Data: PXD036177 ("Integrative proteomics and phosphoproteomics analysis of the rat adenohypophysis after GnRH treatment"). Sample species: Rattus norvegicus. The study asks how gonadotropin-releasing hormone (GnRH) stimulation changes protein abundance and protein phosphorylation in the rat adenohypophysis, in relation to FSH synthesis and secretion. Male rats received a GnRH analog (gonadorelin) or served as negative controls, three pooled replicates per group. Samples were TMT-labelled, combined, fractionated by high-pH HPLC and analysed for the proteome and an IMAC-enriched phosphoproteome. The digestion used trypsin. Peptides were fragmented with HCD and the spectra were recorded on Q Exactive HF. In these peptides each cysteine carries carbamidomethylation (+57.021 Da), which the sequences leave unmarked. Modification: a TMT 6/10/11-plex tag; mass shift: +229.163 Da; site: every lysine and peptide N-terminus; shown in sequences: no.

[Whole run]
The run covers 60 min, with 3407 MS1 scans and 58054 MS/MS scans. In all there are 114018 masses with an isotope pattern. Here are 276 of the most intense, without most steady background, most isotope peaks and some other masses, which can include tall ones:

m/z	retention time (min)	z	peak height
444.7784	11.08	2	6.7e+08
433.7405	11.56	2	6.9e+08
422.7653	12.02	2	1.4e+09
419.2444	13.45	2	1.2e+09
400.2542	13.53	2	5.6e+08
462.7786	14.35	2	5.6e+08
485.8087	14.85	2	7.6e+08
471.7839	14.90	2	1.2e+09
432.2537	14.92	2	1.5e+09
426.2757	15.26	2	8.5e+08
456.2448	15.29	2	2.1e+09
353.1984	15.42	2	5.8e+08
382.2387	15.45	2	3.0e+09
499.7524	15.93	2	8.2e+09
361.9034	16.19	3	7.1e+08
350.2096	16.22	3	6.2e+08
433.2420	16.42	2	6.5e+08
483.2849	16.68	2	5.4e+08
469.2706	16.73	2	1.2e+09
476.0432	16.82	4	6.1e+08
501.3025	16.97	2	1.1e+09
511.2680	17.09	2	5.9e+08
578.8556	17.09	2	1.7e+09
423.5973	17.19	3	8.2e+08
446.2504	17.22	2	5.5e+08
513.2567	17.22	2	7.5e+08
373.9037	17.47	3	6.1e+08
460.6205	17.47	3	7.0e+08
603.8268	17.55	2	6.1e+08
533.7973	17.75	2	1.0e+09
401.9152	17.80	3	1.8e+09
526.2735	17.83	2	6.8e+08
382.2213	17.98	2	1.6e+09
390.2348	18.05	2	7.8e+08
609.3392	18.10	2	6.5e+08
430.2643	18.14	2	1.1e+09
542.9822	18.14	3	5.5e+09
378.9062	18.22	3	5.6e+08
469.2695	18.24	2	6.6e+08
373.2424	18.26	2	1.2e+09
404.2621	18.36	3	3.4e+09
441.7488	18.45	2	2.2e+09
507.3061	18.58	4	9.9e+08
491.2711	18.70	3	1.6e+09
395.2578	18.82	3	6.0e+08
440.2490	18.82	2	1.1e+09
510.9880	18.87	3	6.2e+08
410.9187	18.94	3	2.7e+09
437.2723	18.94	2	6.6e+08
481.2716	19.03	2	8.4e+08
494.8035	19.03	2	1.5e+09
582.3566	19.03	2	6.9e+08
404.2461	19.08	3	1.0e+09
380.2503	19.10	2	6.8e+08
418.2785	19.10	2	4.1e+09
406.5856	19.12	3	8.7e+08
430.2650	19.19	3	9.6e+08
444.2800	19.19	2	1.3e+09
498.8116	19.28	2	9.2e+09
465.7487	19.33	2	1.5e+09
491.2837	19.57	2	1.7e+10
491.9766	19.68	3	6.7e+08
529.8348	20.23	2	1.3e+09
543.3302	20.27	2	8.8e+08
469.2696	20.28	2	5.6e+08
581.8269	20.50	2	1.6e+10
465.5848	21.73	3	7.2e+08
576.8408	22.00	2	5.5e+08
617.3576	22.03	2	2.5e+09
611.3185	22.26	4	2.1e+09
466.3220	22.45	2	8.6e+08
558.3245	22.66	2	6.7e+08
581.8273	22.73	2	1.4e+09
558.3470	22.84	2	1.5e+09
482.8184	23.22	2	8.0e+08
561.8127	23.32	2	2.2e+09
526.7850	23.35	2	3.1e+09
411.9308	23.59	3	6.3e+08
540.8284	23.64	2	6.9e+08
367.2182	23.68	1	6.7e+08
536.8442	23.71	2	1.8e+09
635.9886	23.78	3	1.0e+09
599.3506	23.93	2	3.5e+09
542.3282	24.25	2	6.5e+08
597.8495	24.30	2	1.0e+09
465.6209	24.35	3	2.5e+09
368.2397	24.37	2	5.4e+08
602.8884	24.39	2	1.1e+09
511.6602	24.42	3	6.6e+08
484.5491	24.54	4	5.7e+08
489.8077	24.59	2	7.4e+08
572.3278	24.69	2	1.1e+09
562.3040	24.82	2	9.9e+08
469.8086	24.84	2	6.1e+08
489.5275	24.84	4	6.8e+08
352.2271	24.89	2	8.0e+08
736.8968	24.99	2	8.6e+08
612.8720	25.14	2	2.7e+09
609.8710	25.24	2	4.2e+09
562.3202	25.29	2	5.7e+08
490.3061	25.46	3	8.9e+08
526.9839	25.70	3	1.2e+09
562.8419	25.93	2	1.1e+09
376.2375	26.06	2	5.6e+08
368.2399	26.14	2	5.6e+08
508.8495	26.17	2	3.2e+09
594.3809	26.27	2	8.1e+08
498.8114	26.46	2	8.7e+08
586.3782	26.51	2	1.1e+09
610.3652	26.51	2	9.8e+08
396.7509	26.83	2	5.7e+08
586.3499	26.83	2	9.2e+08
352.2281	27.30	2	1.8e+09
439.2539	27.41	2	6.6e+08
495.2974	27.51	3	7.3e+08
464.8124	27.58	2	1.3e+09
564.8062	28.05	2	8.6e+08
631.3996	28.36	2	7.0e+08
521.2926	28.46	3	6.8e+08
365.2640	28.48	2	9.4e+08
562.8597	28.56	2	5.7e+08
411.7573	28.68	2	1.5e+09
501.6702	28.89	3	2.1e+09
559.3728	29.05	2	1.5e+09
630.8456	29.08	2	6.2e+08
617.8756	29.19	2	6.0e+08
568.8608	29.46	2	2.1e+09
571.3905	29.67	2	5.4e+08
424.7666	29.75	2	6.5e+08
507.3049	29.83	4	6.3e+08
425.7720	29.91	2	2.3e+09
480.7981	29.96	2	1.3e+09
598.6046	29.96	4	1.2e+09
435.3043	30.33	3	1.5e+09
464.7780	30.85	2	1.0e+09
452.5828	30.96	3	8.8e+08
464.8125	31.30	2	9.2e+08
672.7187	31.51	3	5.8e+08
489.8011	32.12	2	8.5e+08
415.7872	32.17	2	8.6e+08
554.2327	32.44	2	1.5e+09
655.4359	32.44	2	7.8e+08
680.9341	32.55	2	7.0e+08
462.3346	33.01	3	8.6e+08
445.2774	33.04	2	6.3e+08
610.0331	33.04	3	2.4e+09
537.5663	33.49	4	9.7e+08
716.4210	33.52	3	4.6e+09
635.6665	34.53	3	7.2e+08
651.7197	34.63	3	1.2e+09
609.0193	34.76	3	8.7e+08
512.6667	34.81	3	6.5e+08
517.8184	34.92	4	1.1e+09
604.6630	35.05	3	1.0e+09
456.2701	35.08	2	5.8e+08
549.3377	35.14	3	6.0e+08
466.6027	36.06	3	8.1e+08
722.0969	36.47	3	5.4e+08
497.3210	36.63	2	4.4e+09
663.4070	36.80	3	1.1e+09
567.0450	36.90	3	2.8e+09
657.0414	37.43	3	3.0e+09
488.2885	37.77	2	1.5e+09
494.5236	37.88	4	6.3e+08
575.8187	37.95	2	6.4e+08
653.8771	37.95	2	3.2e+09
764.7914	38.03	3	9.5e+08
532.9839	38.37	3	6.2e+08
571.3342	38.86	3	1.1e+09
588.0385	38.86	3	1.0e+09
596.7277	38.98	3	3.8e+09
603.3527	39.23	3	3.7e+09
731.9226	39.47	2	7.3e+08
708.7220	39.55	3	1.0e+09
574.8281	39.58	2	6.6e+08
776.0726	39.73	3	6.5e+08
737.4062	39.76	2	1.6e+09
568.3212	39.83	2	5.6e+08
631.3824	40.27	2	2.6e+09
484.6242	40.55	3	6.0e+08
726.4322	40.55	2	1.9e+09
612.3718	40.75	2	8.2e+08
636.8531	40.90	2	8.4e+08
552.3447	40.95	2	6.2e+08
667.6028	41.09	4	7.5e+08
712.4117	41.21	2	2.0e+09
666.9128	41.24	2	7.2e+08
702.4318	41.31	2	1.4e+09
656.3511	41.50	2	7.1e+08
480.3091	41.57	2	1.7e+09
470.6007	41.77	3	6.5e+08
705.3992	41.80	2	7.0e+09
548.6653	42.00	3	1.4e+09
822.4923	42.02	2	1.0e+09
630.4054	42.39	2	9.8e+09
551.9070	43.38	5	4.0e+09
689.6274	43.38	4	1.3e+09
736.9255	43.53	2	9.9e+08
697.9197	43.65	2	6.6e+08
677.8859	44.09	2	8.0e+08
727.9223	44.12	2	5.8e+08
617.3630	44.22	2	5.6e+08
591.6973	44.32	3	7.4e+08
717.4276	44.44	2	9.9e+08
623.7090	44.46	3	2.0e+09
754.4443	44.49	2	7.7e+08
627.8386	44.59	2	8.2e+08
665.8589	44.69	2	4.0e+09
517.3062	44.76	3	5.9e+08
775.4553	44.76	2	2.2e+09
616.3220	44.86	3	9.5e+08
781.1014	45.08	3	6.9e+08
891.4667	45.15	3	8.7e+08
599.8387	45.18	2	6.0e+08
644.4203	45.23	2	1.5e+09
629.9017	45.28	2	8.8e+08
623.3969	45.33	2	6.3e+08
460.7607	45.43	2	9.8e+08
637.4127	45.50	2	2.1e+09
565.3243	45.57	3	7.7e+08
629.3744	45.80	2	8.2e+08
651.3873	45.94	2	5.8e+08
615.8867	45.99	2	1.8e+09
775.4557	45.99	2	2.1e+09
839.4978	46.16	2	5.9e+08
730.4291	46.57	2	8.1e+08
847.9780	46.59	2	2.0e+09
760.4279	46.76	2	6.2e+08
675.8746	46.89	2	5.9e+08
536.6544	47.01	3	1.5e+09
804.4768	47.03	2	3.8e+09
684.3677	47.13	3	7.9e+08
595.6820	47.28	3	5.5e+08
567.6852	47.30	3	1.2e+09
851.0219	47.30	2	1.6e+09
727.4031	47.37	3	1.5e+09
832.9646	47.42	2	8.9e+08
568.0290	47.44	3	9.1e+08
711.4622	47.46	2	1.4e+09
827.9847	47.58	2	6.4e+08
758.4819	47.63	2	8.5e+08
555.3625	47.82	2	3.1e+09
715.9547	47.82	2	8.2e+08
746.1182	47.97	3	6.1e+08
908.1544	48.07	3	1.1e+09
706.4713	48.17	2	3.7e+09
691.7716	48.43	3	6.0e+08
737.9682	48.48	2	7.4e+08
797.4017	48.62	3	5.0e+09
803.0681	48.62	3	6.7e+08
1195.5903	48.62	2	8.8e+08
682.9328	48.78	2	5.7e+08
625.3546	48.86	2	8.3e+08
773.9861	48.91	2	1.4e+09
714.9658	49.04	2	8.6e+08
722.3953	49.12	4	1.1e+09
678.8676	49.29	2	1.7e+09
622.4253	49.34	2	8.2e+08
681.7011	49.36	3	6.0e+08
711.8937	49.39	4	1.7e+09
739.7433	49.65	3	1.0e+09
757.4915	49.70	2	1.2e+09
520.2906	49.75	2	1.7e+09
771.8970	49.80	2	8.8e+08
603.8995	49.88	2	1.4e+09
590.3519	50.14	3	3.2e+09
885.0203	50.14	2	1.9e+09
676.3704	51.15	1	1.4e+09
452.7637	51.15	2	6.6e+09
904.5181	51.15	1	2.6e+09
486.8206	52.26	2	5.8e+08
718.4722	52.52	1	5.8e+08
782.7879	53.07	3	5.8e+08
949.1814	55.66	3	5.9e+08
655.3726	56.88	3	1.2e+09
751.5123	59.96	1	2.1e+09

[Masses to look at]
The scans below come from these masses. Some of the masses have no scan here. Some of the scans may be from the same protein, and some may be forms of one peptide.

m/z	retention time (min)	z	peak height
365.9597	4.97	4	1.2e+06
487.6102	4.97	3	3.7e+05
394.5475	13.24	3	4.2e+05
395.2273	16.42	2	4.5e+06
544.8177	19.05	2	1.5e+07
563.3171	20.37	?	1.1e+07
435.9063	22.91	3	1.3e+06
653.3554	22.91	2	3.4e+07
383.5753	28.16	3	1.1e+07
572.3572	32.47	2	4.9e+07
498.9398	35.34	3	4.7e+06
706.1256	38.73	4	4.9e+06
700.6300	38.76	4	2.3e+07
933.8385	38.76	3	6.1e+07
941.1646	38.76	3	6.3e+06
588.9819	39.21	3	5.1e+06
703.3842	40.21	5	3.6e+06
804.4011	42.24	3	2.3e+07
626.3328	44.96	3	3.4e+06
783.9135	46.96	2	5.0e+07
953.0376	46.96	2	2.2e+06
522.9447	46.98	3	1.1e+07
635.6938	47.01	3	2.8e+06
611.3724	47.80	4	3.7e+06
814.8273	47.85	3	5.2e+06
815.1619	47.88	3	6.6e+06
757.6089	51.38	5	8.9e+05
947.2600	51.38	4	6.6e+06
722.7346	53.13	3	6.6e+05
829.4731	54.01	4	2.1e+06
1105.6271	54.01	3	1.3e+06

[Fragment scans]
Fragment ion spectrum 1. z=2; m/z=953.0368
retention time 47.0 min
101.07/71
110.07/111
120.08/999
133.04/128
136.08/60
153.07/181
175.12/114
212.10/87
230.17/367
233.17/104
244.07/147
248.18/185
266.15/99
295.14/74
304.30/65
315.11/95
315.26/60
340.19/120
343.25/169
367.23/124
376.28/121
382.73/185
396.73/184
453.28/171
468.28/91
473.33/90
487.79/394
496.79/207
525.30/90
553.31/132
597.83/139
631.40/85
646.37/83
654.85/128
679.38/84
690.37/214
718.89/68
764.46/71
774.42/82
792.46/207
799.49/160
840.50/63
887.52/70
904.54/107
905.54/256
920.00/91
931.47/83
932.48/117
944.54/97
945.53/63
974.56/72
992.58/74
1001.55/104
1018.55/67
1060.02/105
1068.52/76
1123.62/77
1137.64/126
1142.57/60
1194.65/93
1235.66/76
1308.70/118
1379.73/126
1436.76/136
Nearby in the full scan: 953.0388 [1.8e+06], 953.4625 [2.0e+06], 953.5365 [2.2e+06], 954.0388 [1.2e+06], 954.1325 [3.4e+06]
Ion assignments:
ion	m/z
y1 +R	175.12
y8	904.54
y9 +N	1018.55
b1 +L	343.25
b4 +SSE	646.37
b5 +Q	774.42
b6 +L	887.52
b7 +N	1001.55
a1	315.26
parent-NH3++	944.54
imm. Q	101.07
imm. Y	136.08
cleaved tag	230.17
Hits:
1. LSSEQLNPSIYVGLR, probability 0.90

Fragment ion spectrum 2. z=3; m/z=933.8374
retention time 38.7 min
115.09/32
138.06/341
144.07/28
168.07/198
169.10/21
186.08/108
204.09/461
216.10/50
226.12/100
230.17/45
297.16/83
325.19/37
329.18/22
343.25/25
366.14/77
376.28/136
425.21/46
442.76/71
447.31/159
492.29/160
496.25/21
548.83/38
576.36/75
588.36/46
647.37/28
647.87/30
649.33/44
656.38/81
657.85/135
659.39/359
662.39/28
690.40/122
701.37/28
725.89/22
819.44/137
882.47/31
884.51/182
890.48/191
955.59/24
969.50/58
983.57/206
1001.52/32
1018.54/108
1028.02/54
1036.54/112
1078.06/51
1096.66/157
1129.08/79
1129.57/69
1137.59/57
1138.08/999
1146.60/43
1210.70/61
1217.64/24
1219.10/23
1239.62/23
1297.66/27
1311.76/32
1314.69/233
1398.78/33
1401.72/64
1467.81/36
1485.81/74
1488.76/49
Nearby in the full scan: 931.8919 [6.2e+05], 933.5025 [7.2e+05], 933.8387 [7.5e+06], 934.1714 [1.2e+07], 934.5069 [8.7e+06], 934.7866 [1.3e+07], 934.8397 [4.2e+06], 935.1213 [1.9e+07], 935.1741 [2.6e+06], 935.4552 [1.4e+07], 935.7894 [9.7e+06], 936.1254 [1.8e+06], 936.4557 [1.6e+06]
Ion assignments:
ion	m/z
y1 +K	376.28
y2 +A	447.31
y3 +E	576.36
y4 +N	690.40
y5 +E	819.44
y6 +A	890.48
y7 +Q	1018.54
y8 +Q	1146.60
y9 +A	1217.64
y10 +P	1314.69
y10++	657.85
y11 +S	1401.72
y11++	701.37
y12 +S	1488.76
b1 +L	343.25
b4 +GST	588.36
b5 +A	659.39
b7 +PQ	884.51
b8 +V	983.57
b9 +L	1096.66
b10 +N	1210.70
b11 +T	1311.76
b12 +S	1398.78
b13 +S	1485.81
y7-NH3	1001.52
y8-NH3	1129.57
y10-NH3	1297.66
y10-NH3++	649.33
b13-H2O	1467.81
int AP	169.10
int NT	216.10
int PQ	226.12
int APQ	297.16
int PQV	325.19
int LNT	329.18
int PAQQ	425.21
int PAQQA	496.25
cleaved tag	230.17
Hits:
1. LGSTAPQVLNTSSPAQQAENEAK, probability 0.99

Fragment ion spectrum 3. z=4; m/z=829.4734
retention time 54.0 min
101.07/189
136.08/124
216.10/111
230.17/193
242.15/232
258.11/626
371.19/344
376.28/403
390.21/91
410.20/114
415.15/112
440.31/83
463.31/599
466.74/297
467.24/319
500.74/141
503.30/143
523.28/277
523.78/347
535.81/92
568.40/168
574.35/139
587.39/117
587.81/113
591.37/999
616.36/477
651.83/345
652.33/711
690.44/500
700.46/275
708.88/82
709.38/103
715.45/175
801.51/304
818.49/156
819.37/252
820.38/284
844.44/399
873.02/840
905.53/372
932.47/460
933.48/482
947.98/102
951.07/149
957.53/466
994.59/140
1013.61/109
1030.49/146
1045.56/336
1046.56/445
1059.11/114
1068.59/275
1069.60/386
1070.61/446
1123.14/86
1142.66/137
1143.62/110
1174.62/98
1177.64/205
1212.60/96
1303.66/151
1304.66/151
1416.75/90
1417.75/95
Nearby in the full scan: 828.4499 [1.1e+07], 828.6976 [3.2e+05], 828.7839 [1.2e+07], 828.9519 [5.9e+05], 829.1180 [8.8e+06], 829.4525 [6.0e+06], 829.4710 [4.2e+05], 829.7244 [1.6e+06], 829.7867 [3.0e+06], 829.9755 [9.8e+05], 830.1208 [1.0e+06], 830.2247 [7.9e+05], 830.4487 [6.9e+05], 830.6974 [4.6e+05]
Ion assignments:
ion	m/z
y11	1177.64
y14++ +PLK	873.02
y16++ +GV	951.07
y17++ +S	994.59
y18++ +E	1059.11
y19++ +Q	1123.14
b5	844.44
b6 +L	957.53
b7 +I	1070.61
imm. Q	101.07
imm. Y	136.08
cleaved tag	230.17
Hits:
1. IGEWELIQESGVPLKPLFGPGYTGIR, probability 0.90

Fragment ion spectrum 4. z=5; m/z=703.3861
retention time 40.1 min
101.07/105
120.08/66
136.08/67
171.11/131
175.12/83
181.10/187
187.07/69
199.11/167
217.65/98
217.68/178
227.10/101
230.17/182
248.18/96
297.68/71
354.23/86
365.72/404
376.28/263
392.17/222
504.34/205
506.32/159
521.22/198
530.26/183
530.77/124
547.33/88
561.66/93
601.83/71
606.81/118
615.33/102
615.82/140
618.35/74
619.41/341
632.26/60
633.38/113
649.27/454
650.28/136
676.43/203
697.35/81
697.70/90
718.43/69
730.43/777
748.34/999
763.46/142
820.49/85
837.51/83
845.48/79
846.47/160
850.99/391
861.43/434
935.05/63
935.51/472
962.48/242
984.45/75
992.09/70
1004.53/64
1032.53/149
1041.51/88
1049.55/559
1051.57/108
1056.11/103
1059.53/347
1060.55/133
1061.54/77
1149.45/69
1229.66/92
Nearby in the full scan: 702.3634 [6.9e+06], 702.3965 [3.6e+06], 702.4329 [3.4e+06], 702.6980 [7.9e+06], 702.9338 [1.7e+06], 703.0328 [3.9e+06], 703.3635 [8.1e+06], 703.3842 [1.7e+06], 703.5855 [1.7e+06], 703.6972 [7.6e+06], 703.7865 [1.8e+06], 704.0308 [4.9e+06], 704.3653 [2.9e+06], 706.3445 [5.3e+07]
Ion assignments:
ion	m/z
y1 +K	376.28
y2 +Q	504.34
y3 +E	633.38
y4 +P	730.43
y4++	365.72
b4++	297.68
b5++ +L	354.23
b9++	547.33
b12++ +YSK	850.99
b14++ +PA	935.05
b16++ +LE	1056.11
imm. Q	101.07
imm. Y	136.08
cleaved tag	230.17
Hits:
1. LGHGLLSGEYSKPALESGDGEQVPEQK, probability 0.90

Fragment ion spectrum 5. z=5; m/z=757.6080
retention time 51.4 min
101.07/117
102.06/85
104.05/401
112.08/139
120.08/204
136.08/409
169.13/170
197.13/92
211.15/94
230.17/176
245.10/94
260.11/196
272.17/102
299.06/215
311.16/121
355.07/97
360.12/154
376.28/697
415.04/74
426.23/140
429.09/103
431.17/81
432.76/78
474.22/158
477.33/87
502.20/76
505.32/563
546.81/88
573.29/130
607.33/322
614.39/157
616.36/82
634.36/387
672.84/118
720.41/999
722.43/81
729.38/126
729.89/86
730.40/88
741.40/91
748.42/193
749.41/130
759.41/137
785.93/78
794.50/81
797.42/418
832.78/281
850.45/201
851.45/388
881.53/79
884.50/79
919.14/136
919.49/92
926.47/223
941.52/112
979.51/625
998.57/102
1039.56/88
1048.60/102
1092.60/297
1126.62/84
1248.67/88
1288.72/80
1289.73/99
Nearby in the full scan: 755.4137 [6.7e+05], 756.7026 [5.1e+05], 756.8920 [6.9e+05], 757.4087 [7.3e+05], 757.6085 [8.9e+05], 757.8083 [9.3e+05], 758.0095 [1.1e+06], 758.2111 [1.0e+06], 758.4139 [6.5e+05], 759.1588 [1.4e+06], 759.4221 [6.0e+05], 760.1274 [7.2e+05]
Ion assignments:
ion	m/z
y1 +K	376.28
y2 +E	505.32
y3 +E	634.36
y4 +Y	797.42
y5 +E	926.47
y6 +L	1039.56
y10++	884.50
y11++ +N	941.52
y15++	1126.62
y17++ +PM[+15.9949]	1248.67
y17+++	832.78
b3 +VDY	607.33
b4 +I	720.41
b5 +M	851.45
b6 +Q	979.51
b7 +L	1092.60
b9 +PV	1288.72
y3-H2O	616.36
int PV-CO	169.13
int PV	197.13
int LP	211.15
int PM[+15.9949]	245.10
int MQ	260.11
int PM[+15.9949]D	360.12
int PM[+15.9949]DAA	502.20
int NKEE	730.40
imm. Q	101.07
imm. E	102.06
imm. M	104.05
imm. Y	136.08
cleaved tag	230.17
b9 M+1	1289.73
Hits:
1. VDYIMQLPVPM[+15.9949]DAALNKEELLEYEEK, probability 0.99

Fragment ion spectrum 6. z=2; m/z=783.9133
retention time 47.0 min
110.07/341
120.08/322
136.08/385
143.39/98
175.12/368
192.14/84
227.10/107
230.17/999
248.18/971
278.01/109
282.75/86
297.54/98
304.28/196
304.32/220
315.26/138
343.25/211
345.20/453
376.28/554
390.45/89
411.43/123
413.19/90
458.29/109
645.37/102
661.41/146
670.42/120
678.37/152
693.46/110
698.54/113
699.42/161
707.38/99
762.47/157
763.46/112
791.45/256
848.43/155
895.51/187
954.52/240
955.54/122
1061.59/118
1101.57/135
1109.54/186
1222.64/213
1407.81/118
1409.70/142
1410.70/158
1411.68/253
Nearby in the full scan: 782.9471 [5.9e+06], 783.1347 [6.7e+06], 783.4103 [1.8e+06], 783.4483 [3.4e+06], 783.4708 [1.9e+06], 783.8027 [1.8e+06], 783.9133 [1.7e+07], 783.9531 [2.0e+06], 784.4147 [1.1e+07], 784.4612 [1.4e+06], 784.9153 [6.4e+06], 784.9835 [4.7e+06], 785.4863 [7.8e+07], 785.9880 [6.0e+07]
Ion assignments:
ion	m/z
y1 +R	175.12
y8	1109.54
y9 +L	1222.64
b1 +D	345.20
b2 +L	458.29
b4 +GY	678.37
b5 +I	791.45
b6 +Y	954.52
b7 +F	1101.57
a5	763.46
imm. F	120.08
imm. Y	136.08
cleaved tag	230.17
Hits:
1. DLGYIYFYQR, probability 0.99

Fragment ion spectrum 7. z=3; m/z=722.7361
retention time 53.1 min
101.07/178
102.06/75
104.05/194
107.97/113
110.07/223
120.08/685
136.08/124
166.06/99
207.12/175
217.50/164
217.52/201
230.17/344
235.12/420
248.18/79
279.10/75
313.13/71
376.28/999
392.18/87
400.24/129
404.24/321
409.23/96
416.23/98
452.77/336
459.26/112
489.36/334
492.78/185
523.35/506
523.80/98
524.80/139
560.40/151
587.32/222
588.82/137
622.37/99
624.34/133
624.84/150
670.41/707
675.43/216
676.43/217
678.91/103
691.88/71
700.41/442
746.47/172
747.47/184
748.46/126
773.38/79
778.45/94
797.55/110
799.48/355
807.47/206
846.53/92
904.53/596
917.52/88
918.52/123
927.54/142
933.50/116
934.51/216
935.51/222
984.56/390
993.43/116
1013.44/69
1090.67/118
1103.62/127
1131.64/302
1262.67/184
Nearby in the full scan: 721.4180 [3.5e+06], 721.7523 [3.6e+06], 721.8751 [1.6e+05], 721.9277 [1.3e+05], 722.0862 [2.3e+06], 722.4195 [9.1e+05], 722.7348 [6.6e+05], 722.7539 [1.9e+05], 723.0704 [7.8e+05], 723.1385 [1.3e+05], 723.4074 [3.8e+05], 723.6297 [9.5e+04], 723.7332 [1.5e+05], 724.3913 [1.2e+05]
Ion assignments:
ion	m/z
y1 +K	376.28
y2 +F	523.35
y3 +F	670.41
y4 +H	807.47
y4++	404.24
y5 +P	904.53
y5++	452.77
b3 +DLE	587.32
b4 +L	700.41
b5 +V	799.48
b6 +Q	927.54
b7 +G	984.56
b8 +F	1131.64
b9 +M	1262.67
int PH-CO	207.12
int PH	235.12
imm. Q	101.07
imm. E	102.06
imm. M	104.05
imm. H	110.07
imm. F	120.08
cleaved tag	230.17
Hits:
1. DLELVQGFMPHFFK, probability 0.99

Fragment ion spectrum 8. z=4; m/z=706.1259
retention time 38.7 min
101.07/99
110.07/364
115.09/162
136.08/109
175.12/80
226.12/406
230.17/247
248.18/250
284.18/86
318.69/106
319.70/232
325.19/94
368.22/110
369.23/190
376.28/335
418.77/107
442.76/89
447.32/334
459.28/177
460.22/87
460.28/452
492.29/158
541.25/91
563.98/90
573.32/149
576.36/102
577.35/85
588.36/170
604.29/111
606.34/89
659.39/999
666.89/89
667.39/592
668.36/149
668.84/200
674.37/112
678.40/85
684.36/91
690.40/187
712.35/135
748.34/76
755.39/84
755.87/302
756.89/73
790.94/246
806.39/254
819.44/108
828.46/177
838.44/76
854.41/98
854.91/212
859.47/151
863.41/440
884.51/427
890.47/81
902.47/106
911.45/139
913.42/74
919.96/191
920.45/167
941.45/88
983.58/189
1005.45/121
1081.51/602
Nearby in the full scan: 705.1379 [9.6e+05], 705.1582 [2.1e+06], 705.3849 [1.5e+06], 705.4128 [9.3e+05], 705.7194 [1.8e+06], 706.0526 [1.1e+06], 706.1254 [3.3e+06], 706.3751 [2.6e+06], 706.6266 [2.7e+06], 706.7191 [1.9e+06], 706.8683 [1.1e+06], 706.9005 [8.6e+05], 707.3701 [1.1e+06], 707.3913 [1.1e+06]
Ion assignments: none
Hits: unassigned

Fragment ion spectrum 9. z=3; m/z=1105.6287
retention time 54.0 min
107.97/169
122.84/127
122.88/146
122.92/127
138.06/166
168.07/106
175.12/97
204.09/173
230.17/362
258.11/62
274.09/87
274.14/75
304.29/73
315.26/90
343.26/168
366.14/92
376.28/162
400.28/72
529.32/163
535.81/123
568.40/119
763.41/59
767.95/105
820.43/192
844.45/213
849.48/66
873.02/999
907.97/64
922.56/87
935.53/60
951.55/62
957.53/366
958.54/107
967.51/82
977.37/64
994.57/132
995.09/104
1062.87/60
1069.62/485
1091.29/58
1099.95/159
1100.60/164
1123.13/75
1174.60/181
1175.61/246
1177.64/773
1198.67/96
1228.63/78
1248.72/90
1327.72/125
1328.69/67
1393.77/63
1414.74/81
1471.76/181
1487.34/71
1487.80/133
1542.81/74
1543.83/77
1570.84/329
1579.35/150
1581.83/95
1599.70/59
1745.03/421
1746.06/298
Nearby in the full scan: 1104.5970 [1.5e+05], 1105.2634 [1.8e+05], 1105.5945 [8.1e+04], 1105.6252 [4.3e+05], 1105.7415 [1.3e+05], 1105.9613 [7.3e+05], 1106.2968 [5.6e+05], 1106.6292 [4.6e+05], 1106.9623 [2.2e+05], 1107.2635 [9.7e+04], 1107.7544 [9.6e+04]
The same neutral mass as scan 3, in a different charge state and at about the same time. Shared peaks include scan 3's b5, b6, y11, y14++, y17++ and y19++.
Ion assignments:
ion	m/z
y1 +R	175.12
y7	763.41
y8 +G	820.43
y9 +F	967.51
y11 +PL	1177.64
y12++ +K	767.95
y14 +PL	1745.03
y14++	873.02
y15++ +V	922.56
y17++ +SG	994.57
y19++ +QE	1123.13
y23++	1393.77
b1 +I	343.26
b2 +G	400.28
b3 +E	529.32
b5 +WE	844.45
b6 +L	957.53
b8 +IQ	1198.67
b9 +E	1327.72
b10 +S	1414.74
b11 +G	1471.76
b12 +V	1570.84
b15++ +PLK	1069.62
a1	315.26
parent-NH3+++	1099.95
int QE	258.11
int PLK	568.40
cleaved tag	230.17
Hits:
1. IGEWELIQESGVPLKPLFGPGYTGIR, probability 0.99

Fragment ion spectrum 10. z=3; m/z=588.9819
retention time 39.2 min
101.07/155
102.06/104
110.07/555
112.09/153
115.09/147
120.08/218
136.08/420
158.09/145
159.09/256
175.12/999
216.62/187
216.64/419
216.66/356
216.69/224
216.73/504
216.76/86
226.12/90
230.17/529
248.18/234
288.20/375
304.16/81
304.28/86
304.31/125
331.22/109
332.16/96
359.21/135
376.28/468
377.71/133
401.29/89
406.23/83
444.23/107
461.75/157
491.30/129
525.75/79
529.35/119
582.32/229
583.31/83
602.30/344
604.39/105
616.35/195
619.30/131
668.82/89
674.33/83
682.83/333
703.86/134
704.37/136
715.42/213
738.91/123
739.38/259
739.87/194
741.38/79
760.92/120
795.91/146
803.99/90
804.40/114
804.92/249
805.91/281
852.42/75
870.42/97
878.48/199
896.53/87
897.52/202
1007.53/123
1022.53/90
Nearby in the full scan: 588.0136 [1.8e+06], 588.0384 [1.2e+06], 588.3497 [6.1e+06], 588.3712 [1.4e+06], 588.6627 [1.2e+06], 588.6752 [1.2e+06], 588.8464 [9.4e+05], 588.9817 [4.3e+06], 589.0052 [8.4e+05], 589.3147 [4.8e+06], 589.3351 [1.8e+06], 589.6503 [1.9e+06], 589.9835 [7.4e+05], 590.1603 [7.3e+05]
Ion assignments:
ion	m/z
y1 +R	175.12
y2 +L	288.20
y3 +L	401.29
y4 +Q	529.35
y5 +W	715.42
y6 +Y	878.48
y7 +E	1007.53
y8++ +R	582.32
y11++ +AGD	703.86
b1 +E	359.21
b4 +AGD	602.30
b6++ +RE	444.23
b7++ +Y	525.75
b9++ +WQ	682.83
b10++ +L	739.38
b11++ +L	795.91
y1-NH3	158.09
b5-NH3	741.38
b6-NH3	870.42
a1	331.22
parent-NH3+++	583.31
imm. Q	101.07
imm. E	102.06
imm. R-NH3	112.09
imm. Y	136.08
imm. W	159.09
cleaved tag	230.17
y11++ M+1	704.37
Hits:
1. EAGDREYWQLLR, probability 0.99

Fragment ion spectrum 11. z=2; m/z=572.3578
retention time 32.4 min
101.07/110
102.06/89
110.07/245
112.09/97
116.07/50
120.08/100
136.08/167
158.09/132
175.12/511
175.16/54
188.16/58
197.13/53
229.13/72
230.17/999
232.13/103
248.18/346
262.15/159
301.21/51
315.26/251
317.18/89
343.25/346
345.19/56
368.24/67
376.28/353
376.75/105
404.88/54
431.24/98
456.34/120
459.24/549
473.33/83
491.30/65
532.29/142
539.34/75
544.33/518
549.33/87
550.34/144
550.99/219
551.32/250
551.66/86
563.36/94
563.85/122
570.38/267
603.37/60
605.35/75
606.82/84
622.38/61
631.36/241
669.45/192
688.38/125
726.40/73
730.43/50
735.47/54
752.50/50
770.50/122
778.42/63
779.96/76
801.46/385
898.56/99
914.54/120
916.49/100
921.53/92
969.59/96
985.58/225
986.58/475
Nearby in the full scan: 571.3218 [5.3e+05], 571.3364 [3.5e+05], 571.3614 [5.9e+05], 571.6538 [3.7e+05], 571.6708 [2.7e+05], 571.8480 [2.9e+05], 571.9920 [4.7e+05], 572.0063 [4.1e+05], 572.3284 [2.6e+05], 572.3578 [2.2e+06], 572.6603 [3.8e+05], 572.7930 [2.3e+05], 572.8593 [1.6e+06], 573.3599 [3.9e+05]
Ion assignments:
ion	m/z
y1 +R	175.12
y6	688.38
y7 +L	801.46
b1 +I	343.25
b2 +L	456.34
b3 +N	570.38
b4 +V	669.45
b5 +T	770.50
b6 +Q	898.56
y1-NH3	158.09
y2-NH3	229.13
a1	315.26
parent-H2O++	563.36
parent-NH3++	563.85
imm. Q	101.07
imm. R-NH3	112.09
cleaved tag	230.17
Hits:
1. ILNVTQAR, probability 0.99

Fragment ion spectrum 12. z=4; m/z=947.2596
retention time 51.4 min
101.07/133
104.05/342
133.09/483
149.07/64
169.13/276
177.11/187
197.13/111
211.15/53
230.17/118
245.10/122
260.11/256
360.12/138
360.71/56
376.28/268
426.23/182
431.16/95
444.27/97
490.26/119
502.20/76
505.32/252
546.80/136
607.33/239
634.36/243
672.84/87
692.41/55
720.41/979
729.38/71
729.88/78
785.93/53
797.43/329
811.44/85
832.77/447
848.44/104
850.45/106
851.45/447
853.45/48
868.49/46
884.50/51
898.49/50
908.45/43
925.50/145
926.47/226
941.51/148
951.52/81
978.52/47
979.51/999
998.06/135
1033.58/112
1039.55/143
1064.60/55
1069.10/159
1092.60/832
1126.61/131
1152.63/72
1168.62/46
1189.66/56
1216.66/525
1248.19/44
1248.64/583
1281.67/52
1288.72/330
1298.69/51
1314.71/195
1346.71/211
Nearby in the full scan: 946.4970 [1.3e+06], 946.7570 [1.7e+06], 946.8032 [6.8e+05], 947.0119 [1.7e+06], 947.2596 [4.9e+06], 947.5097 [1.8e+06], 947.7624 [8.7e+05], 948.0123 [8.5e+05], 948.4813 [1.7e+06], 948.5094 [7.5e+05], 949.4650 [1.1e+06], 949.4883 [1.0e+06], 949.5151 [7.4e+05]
Ion assignments:
ion	m/z
y1 +K	376.28
y2 +E	505.32
y3 +E	634.36
y4 +Y	797.43
y5 +E	926.47
y6 +L	1039.55
y7 +L	1152.63
y8 +E	1281.67
y10++ +KE	884.50
y11++ +N	941.51
y12++ +L	998.06
y13++ +A	1033.58
y14++ +A	1069.10
y15++ +D	1126.61
y17++ +PM[+15.9949]	1248.64
y17+++	832.77
y19++ +PV	1346.71
y21+++ +QL	978.52
b2 +VD	444.27
b3 +Y	607.33
b4 +I	720.41
b5 +M	851.45
b6 +Q	979.51
b7 +L	1092.60
b8 +P	1189.66
b9 +V	1288.72
y5-H2O	908.45
y17-CH4SO++	1216.66
y19-CH4SO++	1314.71
a6	951.52
a7	1064.60
int PV-CO	169.13
int PV	197.13
int LP	211.15
int PM[+15.9949]	245.10
int MQ	260.11
int PM[+15.9949]D	360.12
int PM[+15.9949]DA	431.16
int PM[+15.9949]DAA	502.20
imm. Q	101.07
imm. M	104.05
cleaved tag	230.17
Hits:
1. VDYIMQLPVPM[+15.9949]DAALNKEELLEYEEK at M+2, probability 0.80
2. VDYIMQLPVP[+15.9949]MDAALNKEELLEYEEK at M+2, probability 0.20
Localization is not certain.

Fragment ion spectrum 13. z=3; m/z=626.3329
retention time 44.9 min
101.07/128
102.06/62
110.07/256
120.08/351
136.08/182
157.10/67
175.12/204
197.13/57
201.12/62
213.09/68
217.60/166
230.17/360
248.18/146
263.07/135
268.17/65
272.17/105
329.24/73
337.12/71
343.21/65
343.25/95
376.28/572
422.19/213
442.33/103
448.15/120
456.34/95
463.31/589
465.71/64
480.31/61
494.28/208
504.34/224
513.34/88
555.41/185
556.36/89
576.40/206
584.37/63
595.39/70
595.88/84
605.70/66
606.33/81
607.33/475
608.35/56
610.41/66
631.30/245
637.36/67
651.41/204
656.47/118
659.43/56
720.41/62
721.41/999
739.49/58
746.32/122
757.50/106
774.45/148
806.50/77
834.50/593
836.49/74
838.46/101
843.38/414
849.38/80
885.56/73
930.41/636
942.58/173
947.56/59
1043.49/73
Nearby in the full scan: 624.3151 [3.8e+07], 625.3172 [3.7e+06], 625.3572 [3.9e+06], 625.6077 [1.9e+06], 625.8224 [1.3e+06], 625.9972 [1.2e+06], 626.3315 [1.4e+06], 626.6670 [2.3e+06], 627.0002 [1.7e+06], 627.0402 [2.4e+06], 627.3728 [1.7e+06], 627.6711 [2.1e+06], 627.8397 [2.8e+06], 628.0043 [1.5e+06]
Ion assignments:
ion	m/z
y1 +R	175.12
y2 +P	272.17
y3 +A	343.21
y5 +CQ	631.30
y6 +D	746.32
y7 +P	843.38
y7++	422.19
y8 +S	930.41
y8++	465.71
y9 +I	1043.49
b2 +TY	494.28
b4 +LN	721.41
b5 +L	834.50
b6 +I	947.56
a5	806.50
imm. Q	101.07
imm. Y	136.08
cleaved tag	230.17
Hits:
1. TYLNLISPDCQAPR, probability 0.99

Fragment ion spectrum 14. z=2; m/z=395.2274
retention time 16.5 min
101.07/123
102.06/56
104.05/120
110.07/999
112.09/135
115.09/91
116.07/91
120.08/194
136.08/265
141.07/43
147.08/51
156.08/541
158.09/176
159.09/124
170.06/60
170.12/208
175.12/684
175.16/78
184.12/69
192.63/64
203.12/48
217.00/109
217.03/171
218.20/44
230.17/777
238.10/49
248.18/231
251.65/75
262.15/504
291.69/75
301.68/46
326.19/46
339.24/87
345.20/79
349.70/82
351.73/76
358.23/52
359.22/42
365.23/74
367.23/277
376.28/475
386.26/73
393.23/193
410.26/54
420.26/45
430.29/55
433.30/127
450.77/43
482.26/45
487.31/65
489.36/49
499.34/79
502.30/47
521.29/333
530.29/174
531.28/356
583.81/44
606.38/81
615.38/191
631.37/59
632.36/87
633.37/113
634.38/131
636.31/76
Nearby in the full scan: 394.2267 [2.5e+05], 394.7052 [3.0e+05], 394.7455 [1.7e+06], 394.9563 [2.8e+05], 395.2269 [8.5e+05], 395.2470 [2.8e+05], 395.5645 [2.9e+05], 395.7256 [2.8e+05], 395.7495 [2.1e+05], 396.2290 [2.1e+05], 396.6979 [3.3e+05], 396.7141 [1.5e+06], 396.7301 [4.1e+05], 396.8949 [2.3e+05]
Ion assignments: none
Hits: unassigned

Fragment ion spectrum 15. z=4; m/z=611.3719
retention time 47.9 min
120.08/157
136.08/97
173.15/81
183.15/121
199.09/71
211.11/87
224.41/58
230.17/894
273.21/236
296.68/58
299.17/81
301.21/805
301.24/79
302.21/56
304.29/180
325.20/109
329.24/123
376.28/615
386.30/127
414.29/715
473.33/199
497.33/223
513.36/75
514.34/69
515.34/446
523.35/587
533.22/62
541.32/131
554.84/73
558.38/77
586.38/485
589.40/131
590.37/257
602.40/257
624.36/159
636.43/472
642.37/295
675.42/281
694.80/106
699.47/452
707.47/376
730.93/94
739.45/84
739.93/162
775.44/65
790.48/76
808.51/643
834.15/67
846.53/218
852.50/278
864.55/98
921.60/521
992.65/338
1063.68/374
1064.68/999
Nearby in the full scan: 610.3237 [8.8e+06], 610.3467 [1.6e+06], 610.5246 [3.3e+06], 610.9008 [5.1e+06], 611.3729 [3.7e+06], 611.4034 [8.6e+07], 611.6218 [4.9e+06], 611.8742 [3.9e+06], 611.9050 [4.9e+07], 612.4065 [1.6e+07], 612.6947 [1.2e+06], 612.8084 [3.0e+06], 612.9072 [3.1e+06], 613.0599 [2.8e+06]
Ion assignments:
ion	m/z
y1 +K	376.28
y2 +P	473.33
y4++ +YK	497.33
y5++ +D	554.84
y6++ +A	590.37
y8++ +GI	675.42
y9++ +Q	739.45
b1 +V	329.24
b3 +PD	541.32
b4 +T	642.37
b6 +PL	852.50
y9-NH3++	730.93
b4-H2O	624.36
a1	301.24
int LQG	299.17
imm. Y	136.08
cleaved tag	230.17
Hits:
1. VPDTPLLQGIADYKPK, probability 0.99
Apparently also in the isolation window: ALTALFK (2+, m/z 611.40): b2 414.29, b3 515.34, y2 523.35, b4 586.38, y3 636.43, b5 699.47, y4 707.47, y5 808.51, b6 846.53, y6 921.60

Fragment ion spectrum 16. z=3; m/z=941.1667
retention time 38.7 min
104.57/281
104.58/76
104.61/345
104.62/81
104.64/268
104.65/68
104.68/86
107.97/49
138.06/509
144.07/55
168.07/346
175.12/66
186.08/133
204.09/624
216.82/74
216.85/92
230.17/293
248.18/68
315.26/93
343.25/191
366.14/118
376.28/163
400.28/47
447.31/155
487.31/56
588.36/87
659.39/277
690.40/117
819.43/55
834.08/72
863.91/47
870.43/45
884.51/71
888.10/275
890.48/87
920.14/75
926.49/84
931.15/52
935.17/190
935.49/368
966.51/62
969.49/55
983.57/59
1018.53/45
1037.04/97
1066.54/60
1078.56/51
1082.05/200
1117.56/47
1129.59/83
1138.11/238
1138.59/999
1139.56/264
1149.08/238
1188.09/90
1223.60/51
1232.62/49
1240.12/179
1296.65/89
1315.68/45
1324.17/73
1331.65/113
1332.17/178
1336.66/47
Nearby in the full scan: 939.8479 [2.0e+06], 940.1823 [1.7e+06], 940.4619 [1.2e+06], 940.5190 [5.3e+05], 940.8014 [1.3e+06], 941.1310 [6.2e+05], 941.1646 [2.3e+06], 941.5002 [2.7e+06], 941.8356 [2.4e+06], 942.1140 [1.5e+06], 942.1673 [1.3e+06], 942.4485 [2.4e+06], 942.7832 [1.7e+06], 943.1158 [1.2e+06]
Ion assignments: none
Hits: unknown

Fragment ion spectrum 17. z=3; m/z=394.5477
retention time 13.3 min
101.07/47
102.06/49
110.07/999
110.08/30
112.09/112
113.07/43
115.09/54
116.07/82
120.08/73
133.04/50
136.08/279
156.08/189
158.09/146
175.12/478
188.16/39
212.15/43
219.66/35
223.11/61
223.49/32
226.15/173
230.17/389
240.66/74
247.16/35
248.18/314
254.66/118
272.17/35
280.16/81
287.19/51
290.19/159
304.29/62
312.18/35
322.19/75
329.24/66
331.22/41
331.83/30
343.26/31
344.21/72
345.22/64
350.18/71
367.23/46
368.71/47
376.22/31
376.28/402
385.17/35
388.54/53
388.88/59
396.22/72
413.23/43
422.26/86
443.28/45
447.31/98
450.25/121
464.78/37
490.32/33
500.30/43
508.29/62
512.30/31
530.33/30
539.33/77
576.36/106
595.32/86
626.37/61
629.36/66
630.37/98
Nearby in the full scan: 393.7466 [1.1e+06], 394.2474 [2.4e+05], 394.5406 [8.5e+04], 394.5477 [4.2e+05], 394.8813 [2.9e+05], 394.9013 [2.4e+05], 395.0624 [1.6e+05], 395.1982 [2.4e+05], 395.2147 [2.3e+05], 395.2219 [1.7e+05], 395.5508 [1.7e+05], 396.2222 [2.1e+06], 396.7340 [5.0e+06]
Ion assignments:
ion	m/z
y1 +R	175.12
y3 +AV	345.22
y4 +Y	508.29
y5 +S	595.32
b1 +G	287.19
b2 +Y	450.25
y1-NH3	158.09
a2	422.26
parent-H2O+++	388.54
imm. H	110.07
imm. R-NH3	112.09
imm. Y	136.08
cleaved tag	230.17
parent-H2O+++ M+1	388.88
Hits:
1. GYHSYAVR, probability 0.99

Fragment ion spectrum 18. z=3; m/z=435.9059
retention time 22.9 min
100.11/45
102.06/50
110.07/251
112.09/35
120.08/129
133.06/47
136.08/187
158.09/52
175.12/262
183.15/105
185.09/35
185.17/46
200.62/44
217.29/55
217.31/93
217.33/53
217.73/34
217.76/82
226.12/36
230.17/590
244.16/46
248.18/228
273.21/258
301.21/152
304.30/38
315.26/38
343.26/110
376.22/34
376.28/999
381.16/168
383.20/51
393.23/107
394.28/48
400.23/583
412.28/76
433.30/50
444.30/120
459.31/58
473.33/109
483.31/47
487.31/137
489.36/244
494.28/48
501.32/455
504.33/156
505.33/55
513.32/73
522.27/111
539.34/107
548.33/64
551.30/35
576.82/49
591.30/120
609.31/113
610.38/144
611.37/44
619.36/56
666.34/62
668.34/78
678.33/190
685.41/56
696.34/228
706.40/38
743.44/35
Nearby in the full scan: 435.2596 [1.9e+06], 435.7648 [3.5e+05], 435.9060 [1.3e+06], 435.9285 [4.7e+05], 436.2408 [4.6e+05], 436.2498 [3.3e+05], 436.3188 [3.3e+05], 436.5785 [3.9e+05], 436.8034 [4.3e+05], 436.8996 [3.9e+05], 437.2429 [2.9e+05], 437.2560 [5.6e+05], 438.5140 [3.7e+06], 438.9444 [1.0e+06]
Ion assignments:
ion	m/z
y1 +R	175.12
y3 +PQ	400.23
y3++	200.62
y4 +L	513.32
y5 +P	610.38
b1 +Y	393.23
b2 +E	522.27
b3 +S	609.31
b4 +S	696.34
y1-NH3	158.09
y3-NH3	383.20
b3-H2O	591.30
b4-H2O	678.33
a2	494.28
a4	668.34
imm. E	102.06
imm. R-NH3	112.09
imm. Y	136.08
cleaved tag	230.17
Hits:
1. YESSPLPQR, probability 0.99

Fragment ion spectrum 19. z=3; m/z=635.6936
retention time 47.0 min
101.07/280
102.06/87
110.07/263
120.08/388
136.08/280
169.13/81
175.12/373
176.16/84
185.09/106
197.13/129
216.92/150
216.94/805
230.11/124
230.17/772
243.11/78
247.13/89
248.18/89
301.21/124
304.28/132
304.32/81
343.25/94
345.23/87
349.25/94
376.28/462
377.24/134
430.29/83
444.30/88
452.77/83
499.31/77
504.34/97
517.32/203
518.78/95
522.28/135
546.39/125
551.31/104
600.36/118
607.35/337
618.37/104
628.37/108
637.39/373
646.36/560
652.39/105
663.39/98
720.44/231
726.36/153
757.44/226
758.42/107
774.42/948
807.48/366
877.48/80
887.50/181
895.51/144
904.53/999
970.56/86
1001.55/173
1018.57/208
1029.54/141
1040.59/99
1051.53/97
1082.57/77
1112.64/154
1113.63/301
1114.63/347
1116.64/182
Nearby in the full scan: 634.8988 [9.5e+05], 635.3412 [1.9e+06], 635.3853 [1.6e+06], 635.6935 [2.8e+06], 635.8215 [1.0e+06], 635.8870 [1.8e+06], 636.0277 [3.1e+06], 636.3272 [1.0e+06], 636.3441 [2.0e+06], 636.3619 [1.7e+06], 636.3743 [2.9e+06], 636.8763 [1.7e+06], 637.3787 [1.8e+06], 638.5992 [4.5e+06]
The same neutral mass as scan 1, in a different charge state and at about the same time. Recurring here: that scan's b1, b4, b5, b6, b7, y1, y8 and y9.
Ion assignments:
ion	m/z
y1 +R	175.12
y3 +GL	345.23
y4 +V	444.30
y5 +Y	607.35
y6 +I	720.44
y7 +S	807.48
y8 +P	904.53
y8++	452.77
y9 +N	1018.57
b1 +L	343.25
b2 +S	430.29
b3 +S	517.32
b4 +E	646.36
b5 +Q	774.42
b6 +L	887.50
b7 +N	1001.55
y10-H2O	1113.63
y10-NH3	1114.63
b3-H2O	499.31
a4	618.37
int PS	185.09
imm. Q	101.07
imm. E	102.06
imm. Y	136.08
cleaved tag	230.17
Hits:
1. LSSEQLNPSIYVGLR, probability 0.99

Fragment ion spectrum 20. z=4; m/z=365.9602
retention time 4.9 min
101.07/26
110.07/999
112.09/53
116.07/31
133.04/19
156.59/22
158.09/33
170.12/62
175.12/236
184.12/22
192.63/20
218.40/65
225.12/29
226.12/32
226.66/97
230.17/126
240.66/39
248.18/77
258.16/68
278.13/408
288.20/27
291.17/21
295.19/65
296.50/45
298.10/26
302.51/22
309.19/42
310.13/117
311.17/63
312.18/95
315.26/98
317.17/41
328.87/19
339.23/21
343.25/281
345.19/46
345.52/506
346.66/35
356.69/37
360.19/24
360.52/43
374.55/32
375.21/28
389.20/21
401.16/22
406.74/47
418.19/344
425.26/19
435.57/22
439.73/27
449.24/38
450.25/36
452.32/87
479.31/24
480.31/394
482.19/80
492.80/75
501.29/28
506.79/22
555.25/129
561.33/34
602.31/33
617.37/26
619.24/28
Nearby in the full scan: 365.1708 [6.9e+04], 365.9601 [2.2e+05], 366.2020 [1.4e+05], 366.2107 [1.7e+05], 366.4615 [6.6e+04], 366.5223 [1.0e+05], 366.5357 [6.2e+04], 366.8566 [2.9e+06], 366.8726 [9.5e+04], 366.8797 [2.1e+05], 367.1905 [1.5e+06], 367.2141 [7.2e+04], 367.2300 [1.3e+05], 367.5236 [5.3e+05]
Ion assignments:
ion	m/z
y1 +R	175.12
y2 +L	288.20
b1 +L	343.25
b2 +H	480.31
b2++	240.66
b5++ +YQQ	450.25
y1-NH3	158.09
y3-NH3++	192.63
a1	315.26
a2	452.32
imm. Q	101.07
imm. H	110.07
imm. R-NH3	112.09
imm. C(cam)	133.04
cleaved tag	230.17
Hits:
1. LHYQQCLLR at M+1, probability 0.90

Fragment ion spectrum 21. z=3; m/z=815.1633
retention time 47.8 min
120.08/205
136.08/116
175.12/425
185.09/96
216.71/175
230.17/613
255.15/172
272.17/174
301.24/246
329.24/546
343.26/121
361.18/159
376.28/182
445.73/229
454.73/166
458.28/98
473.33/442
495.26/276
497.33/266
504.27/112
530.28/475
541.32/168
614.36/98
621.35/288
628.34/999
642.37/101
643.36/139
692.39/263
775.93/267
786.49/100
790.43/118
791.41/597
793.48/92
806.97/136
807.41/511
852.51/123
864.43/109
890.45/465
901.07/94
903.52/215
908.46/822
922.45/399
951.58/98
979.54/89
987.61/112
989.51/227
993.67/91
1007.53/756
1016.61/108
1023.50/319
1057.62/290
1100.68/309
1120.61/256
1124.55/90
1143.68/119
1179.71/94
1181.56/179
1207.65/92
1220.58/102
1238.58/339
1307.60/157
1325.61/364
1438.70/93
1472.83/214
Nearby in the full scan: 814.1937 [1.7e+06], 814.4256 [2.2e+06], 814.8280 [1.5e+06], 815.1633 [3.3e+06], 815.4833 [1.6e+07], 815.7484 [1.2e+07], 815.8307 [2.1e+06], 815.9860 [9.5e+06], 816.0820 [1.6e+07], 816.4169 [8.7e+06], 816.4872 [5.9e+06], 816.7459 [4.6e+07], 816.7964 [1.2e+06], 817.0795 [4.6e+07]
Ion assignments:
ion	m/z
y1 +K	376.28
y2 +P	473.33
y4 +YK	993.67
y4++	497.33
y6 +AD	1179.71
y12++	901.07
y13++ +T	951.58
y15++ +PD	1057.62
b1 +V	329.24
b3 +PD	541.32
b4 +T	642.37
b6 +PL	852.51
a1	301.24
imm. Y	136.08
cleaved tag	230.17
Hits:
1. VPDTPLLQGIADYKPK at M+1, probability 0.99

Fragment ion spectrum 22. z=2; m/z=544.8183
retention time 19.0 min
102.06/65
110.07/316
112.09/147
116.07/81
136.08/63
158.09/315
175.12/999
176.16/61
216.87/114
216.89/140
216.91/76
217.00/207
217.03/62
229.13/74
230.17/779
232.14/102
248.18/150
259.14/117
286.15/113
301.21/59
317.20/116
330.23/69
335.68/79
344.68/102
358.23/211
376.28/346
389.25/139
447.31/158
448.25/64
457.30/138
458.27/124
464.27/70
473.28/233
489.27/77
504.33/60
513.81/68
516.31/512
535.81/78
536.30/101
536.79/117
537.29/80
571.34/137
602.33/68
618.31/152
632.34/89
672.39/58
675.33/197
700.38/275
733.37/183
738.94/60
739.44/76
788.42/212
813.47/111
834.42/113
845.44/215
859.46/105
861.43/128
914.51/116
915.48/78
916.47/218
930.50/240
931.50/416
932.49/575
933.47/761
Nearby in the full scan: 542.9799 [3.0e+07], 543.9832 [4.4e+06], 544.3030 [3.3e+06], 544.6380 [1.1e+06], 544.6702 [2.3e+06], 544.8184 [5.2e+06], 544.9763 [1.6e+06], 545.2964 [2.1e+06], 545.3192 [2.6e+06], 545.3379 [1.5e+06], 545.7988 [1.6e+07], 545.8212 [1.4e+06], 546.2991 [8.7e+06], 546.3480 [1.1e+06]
Ion assignments:
ion	m/z
y1 +R	175.12
y3 +LT	389.25
y5 +NE	632.34
b2 +GA	358.23
b3 +V	457.30
b4 +N	571.34
b5 +E	700.38
b6 +L	813.47
b7 +T	914.51
y1-NH3	158.09
y2-NH3	259.14
a2	330.23
a5	672.39
parent-H2O++	535.81
parent-NH3++	536.30
imm. E	102.06
imm. R-NH3	112.09
cleaved tag	230.17
Hits:
1. GAVNELTR, probability 0.98

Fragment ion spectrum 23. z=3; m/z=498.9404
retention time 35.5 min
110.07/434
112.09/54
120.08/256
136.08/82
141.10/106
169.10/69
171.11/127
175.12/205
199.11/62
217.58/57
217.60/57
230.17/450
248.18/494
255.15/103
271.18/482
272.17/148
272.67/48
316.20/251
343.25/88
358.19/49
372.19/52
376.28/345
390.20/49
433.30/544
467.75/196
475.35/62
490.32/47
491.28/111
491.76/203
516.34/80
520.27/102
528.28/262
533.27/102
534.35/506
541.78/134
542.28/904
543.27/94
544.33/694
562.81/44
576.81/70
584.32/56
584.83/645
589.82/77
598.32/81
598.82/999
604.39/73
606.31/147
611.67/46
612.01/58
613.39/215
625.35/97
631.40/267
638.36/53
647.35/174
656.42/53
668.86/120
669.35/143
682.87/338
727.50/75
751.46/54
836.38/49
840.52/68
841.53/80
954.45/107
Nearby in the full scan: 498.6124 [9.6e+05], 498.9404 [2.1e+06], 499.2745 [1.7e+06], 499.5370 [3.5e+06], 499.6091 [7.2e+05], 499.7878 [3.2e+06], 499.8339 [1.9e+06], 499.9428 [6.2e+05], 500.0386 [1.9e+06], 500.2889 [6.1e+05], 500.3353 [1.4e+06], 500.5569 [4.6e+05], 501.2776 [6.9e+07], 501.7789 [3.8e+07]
Ion assignments:
ion	m/z
y1 +R	175.12
y2 +P	272.17
y4++ +LR	271.18
b2 +FN	491.28
b3 +F	638.36
b6 +NSD	954.45
y2-NH3	255.15
imm. R-NH3	112.09
imm. F	120.08
cleaved tag	230.17
Hits:
1. FNFNSDLRPR, probability 0.90

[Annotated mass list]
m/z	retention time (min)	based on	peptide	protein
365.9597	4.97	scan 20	LHYQQCLLR at M+1	Tcn2
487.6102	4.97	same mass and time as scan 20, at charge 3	LHYQQCLLR at M+1	Tcn2
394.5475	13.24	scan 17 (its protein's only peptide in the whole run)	GYHSYAVR	Jph2 (rests on one peptide)
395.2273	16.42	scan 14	not assigned	-
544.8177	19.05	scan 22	GAVNELTR	Serpine1
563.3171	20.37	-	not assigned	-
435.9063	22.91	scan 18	YESSPLPQR	Tmem126a
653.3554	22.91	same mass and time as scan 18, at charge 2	YESSPLPQR	Tmem126a
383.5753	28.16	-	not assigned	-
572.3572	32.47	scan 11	ILNVTQAR	Tmem126a
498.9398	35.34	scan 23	FNFNSDLRPR	Tcn2
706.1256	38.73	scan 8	not assigned	-
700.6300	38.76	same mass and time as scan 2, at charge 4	LGSTAPQVLNTSSPAQQAENEAK	Nsfl1c
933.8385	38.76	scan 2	LGSTAPQVLNTSSPAQQAENEAK	Nsfl1c
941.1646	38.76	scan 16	not assigned	-
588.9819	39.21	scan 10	EAGDREYWQLLR	Tcn2
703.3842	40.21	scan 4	LGHGLLSGEYSKPALESGDGEQVPEQK	Usp5
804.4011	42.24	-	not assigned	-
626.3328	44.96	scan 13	TYLNLISPDCQAPR	Tcn2
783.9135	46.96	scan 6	DLGYIYFYQR	Usp5
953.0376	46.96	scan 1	LSSEQLNPSIYVGLR	Tcn2
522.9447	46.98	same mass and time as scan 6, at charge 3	DLGYIYFYQR	Usp5
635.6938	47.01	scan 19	LSSEQLNPSIYVGLR	Tcn2
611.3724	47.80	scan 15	VPDTPLLQGIADYKPK	Tcn2
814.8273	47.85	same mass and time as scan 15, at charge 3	VPDTPLLQGIADYKPK	Tcn2
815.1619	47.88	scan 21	VPDTPLLQGIADYKPK at M+1	Tcn2
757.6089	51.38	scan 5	VDYIMQLPVPM[+15.9949]DAALNKEELLEYEEK	Usp5
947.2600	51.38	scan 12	VDYIMQLPVPM[+15.9949]DAALNKEELLEYEEK at M+2 (site uncertain)	Usp5
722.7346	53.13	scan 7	DLELVQGFMPHFFK	Serpine1
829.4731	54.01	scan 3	IGEWELIQESGVPLKPLFGPGYTGIR	Usp5
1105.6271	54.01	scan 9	IGEWELIQESGVPLKPLFGPGYTGIR	Usp5

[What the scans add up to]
- Scans 1, 10, 13, 15, 19, 20, 21 and 23: 6 peptides of Transcobalamin-2 (Tcn2, Q9R0D6). These scans cover residues 45-59, 78-86, 212-221, 301-314 and 388-415 of its 427 residues.
- Scans 3, 4, 5, 6, 9 and 12: 4 peptides of Ubiquitin carboxyl-terminal hydrolase (Usp5, A6ILL7). These scans cover residues 304-329, 380-406, 483-508 and 846-855 of its 858 residues.
- Scans 7 and 22: 2 peptides of Plasminogen activator inhibitor 1 (Serpine1, P20961). These scans cover residues 125-138 and 178-185 of its 402 residues.
- Scans 11 and 18: 2 peptides of Transmembrane protein 126A (Tmem126a, Q5HZA9). These scans cover residues 58-65 and 134-142 of its 196 residues.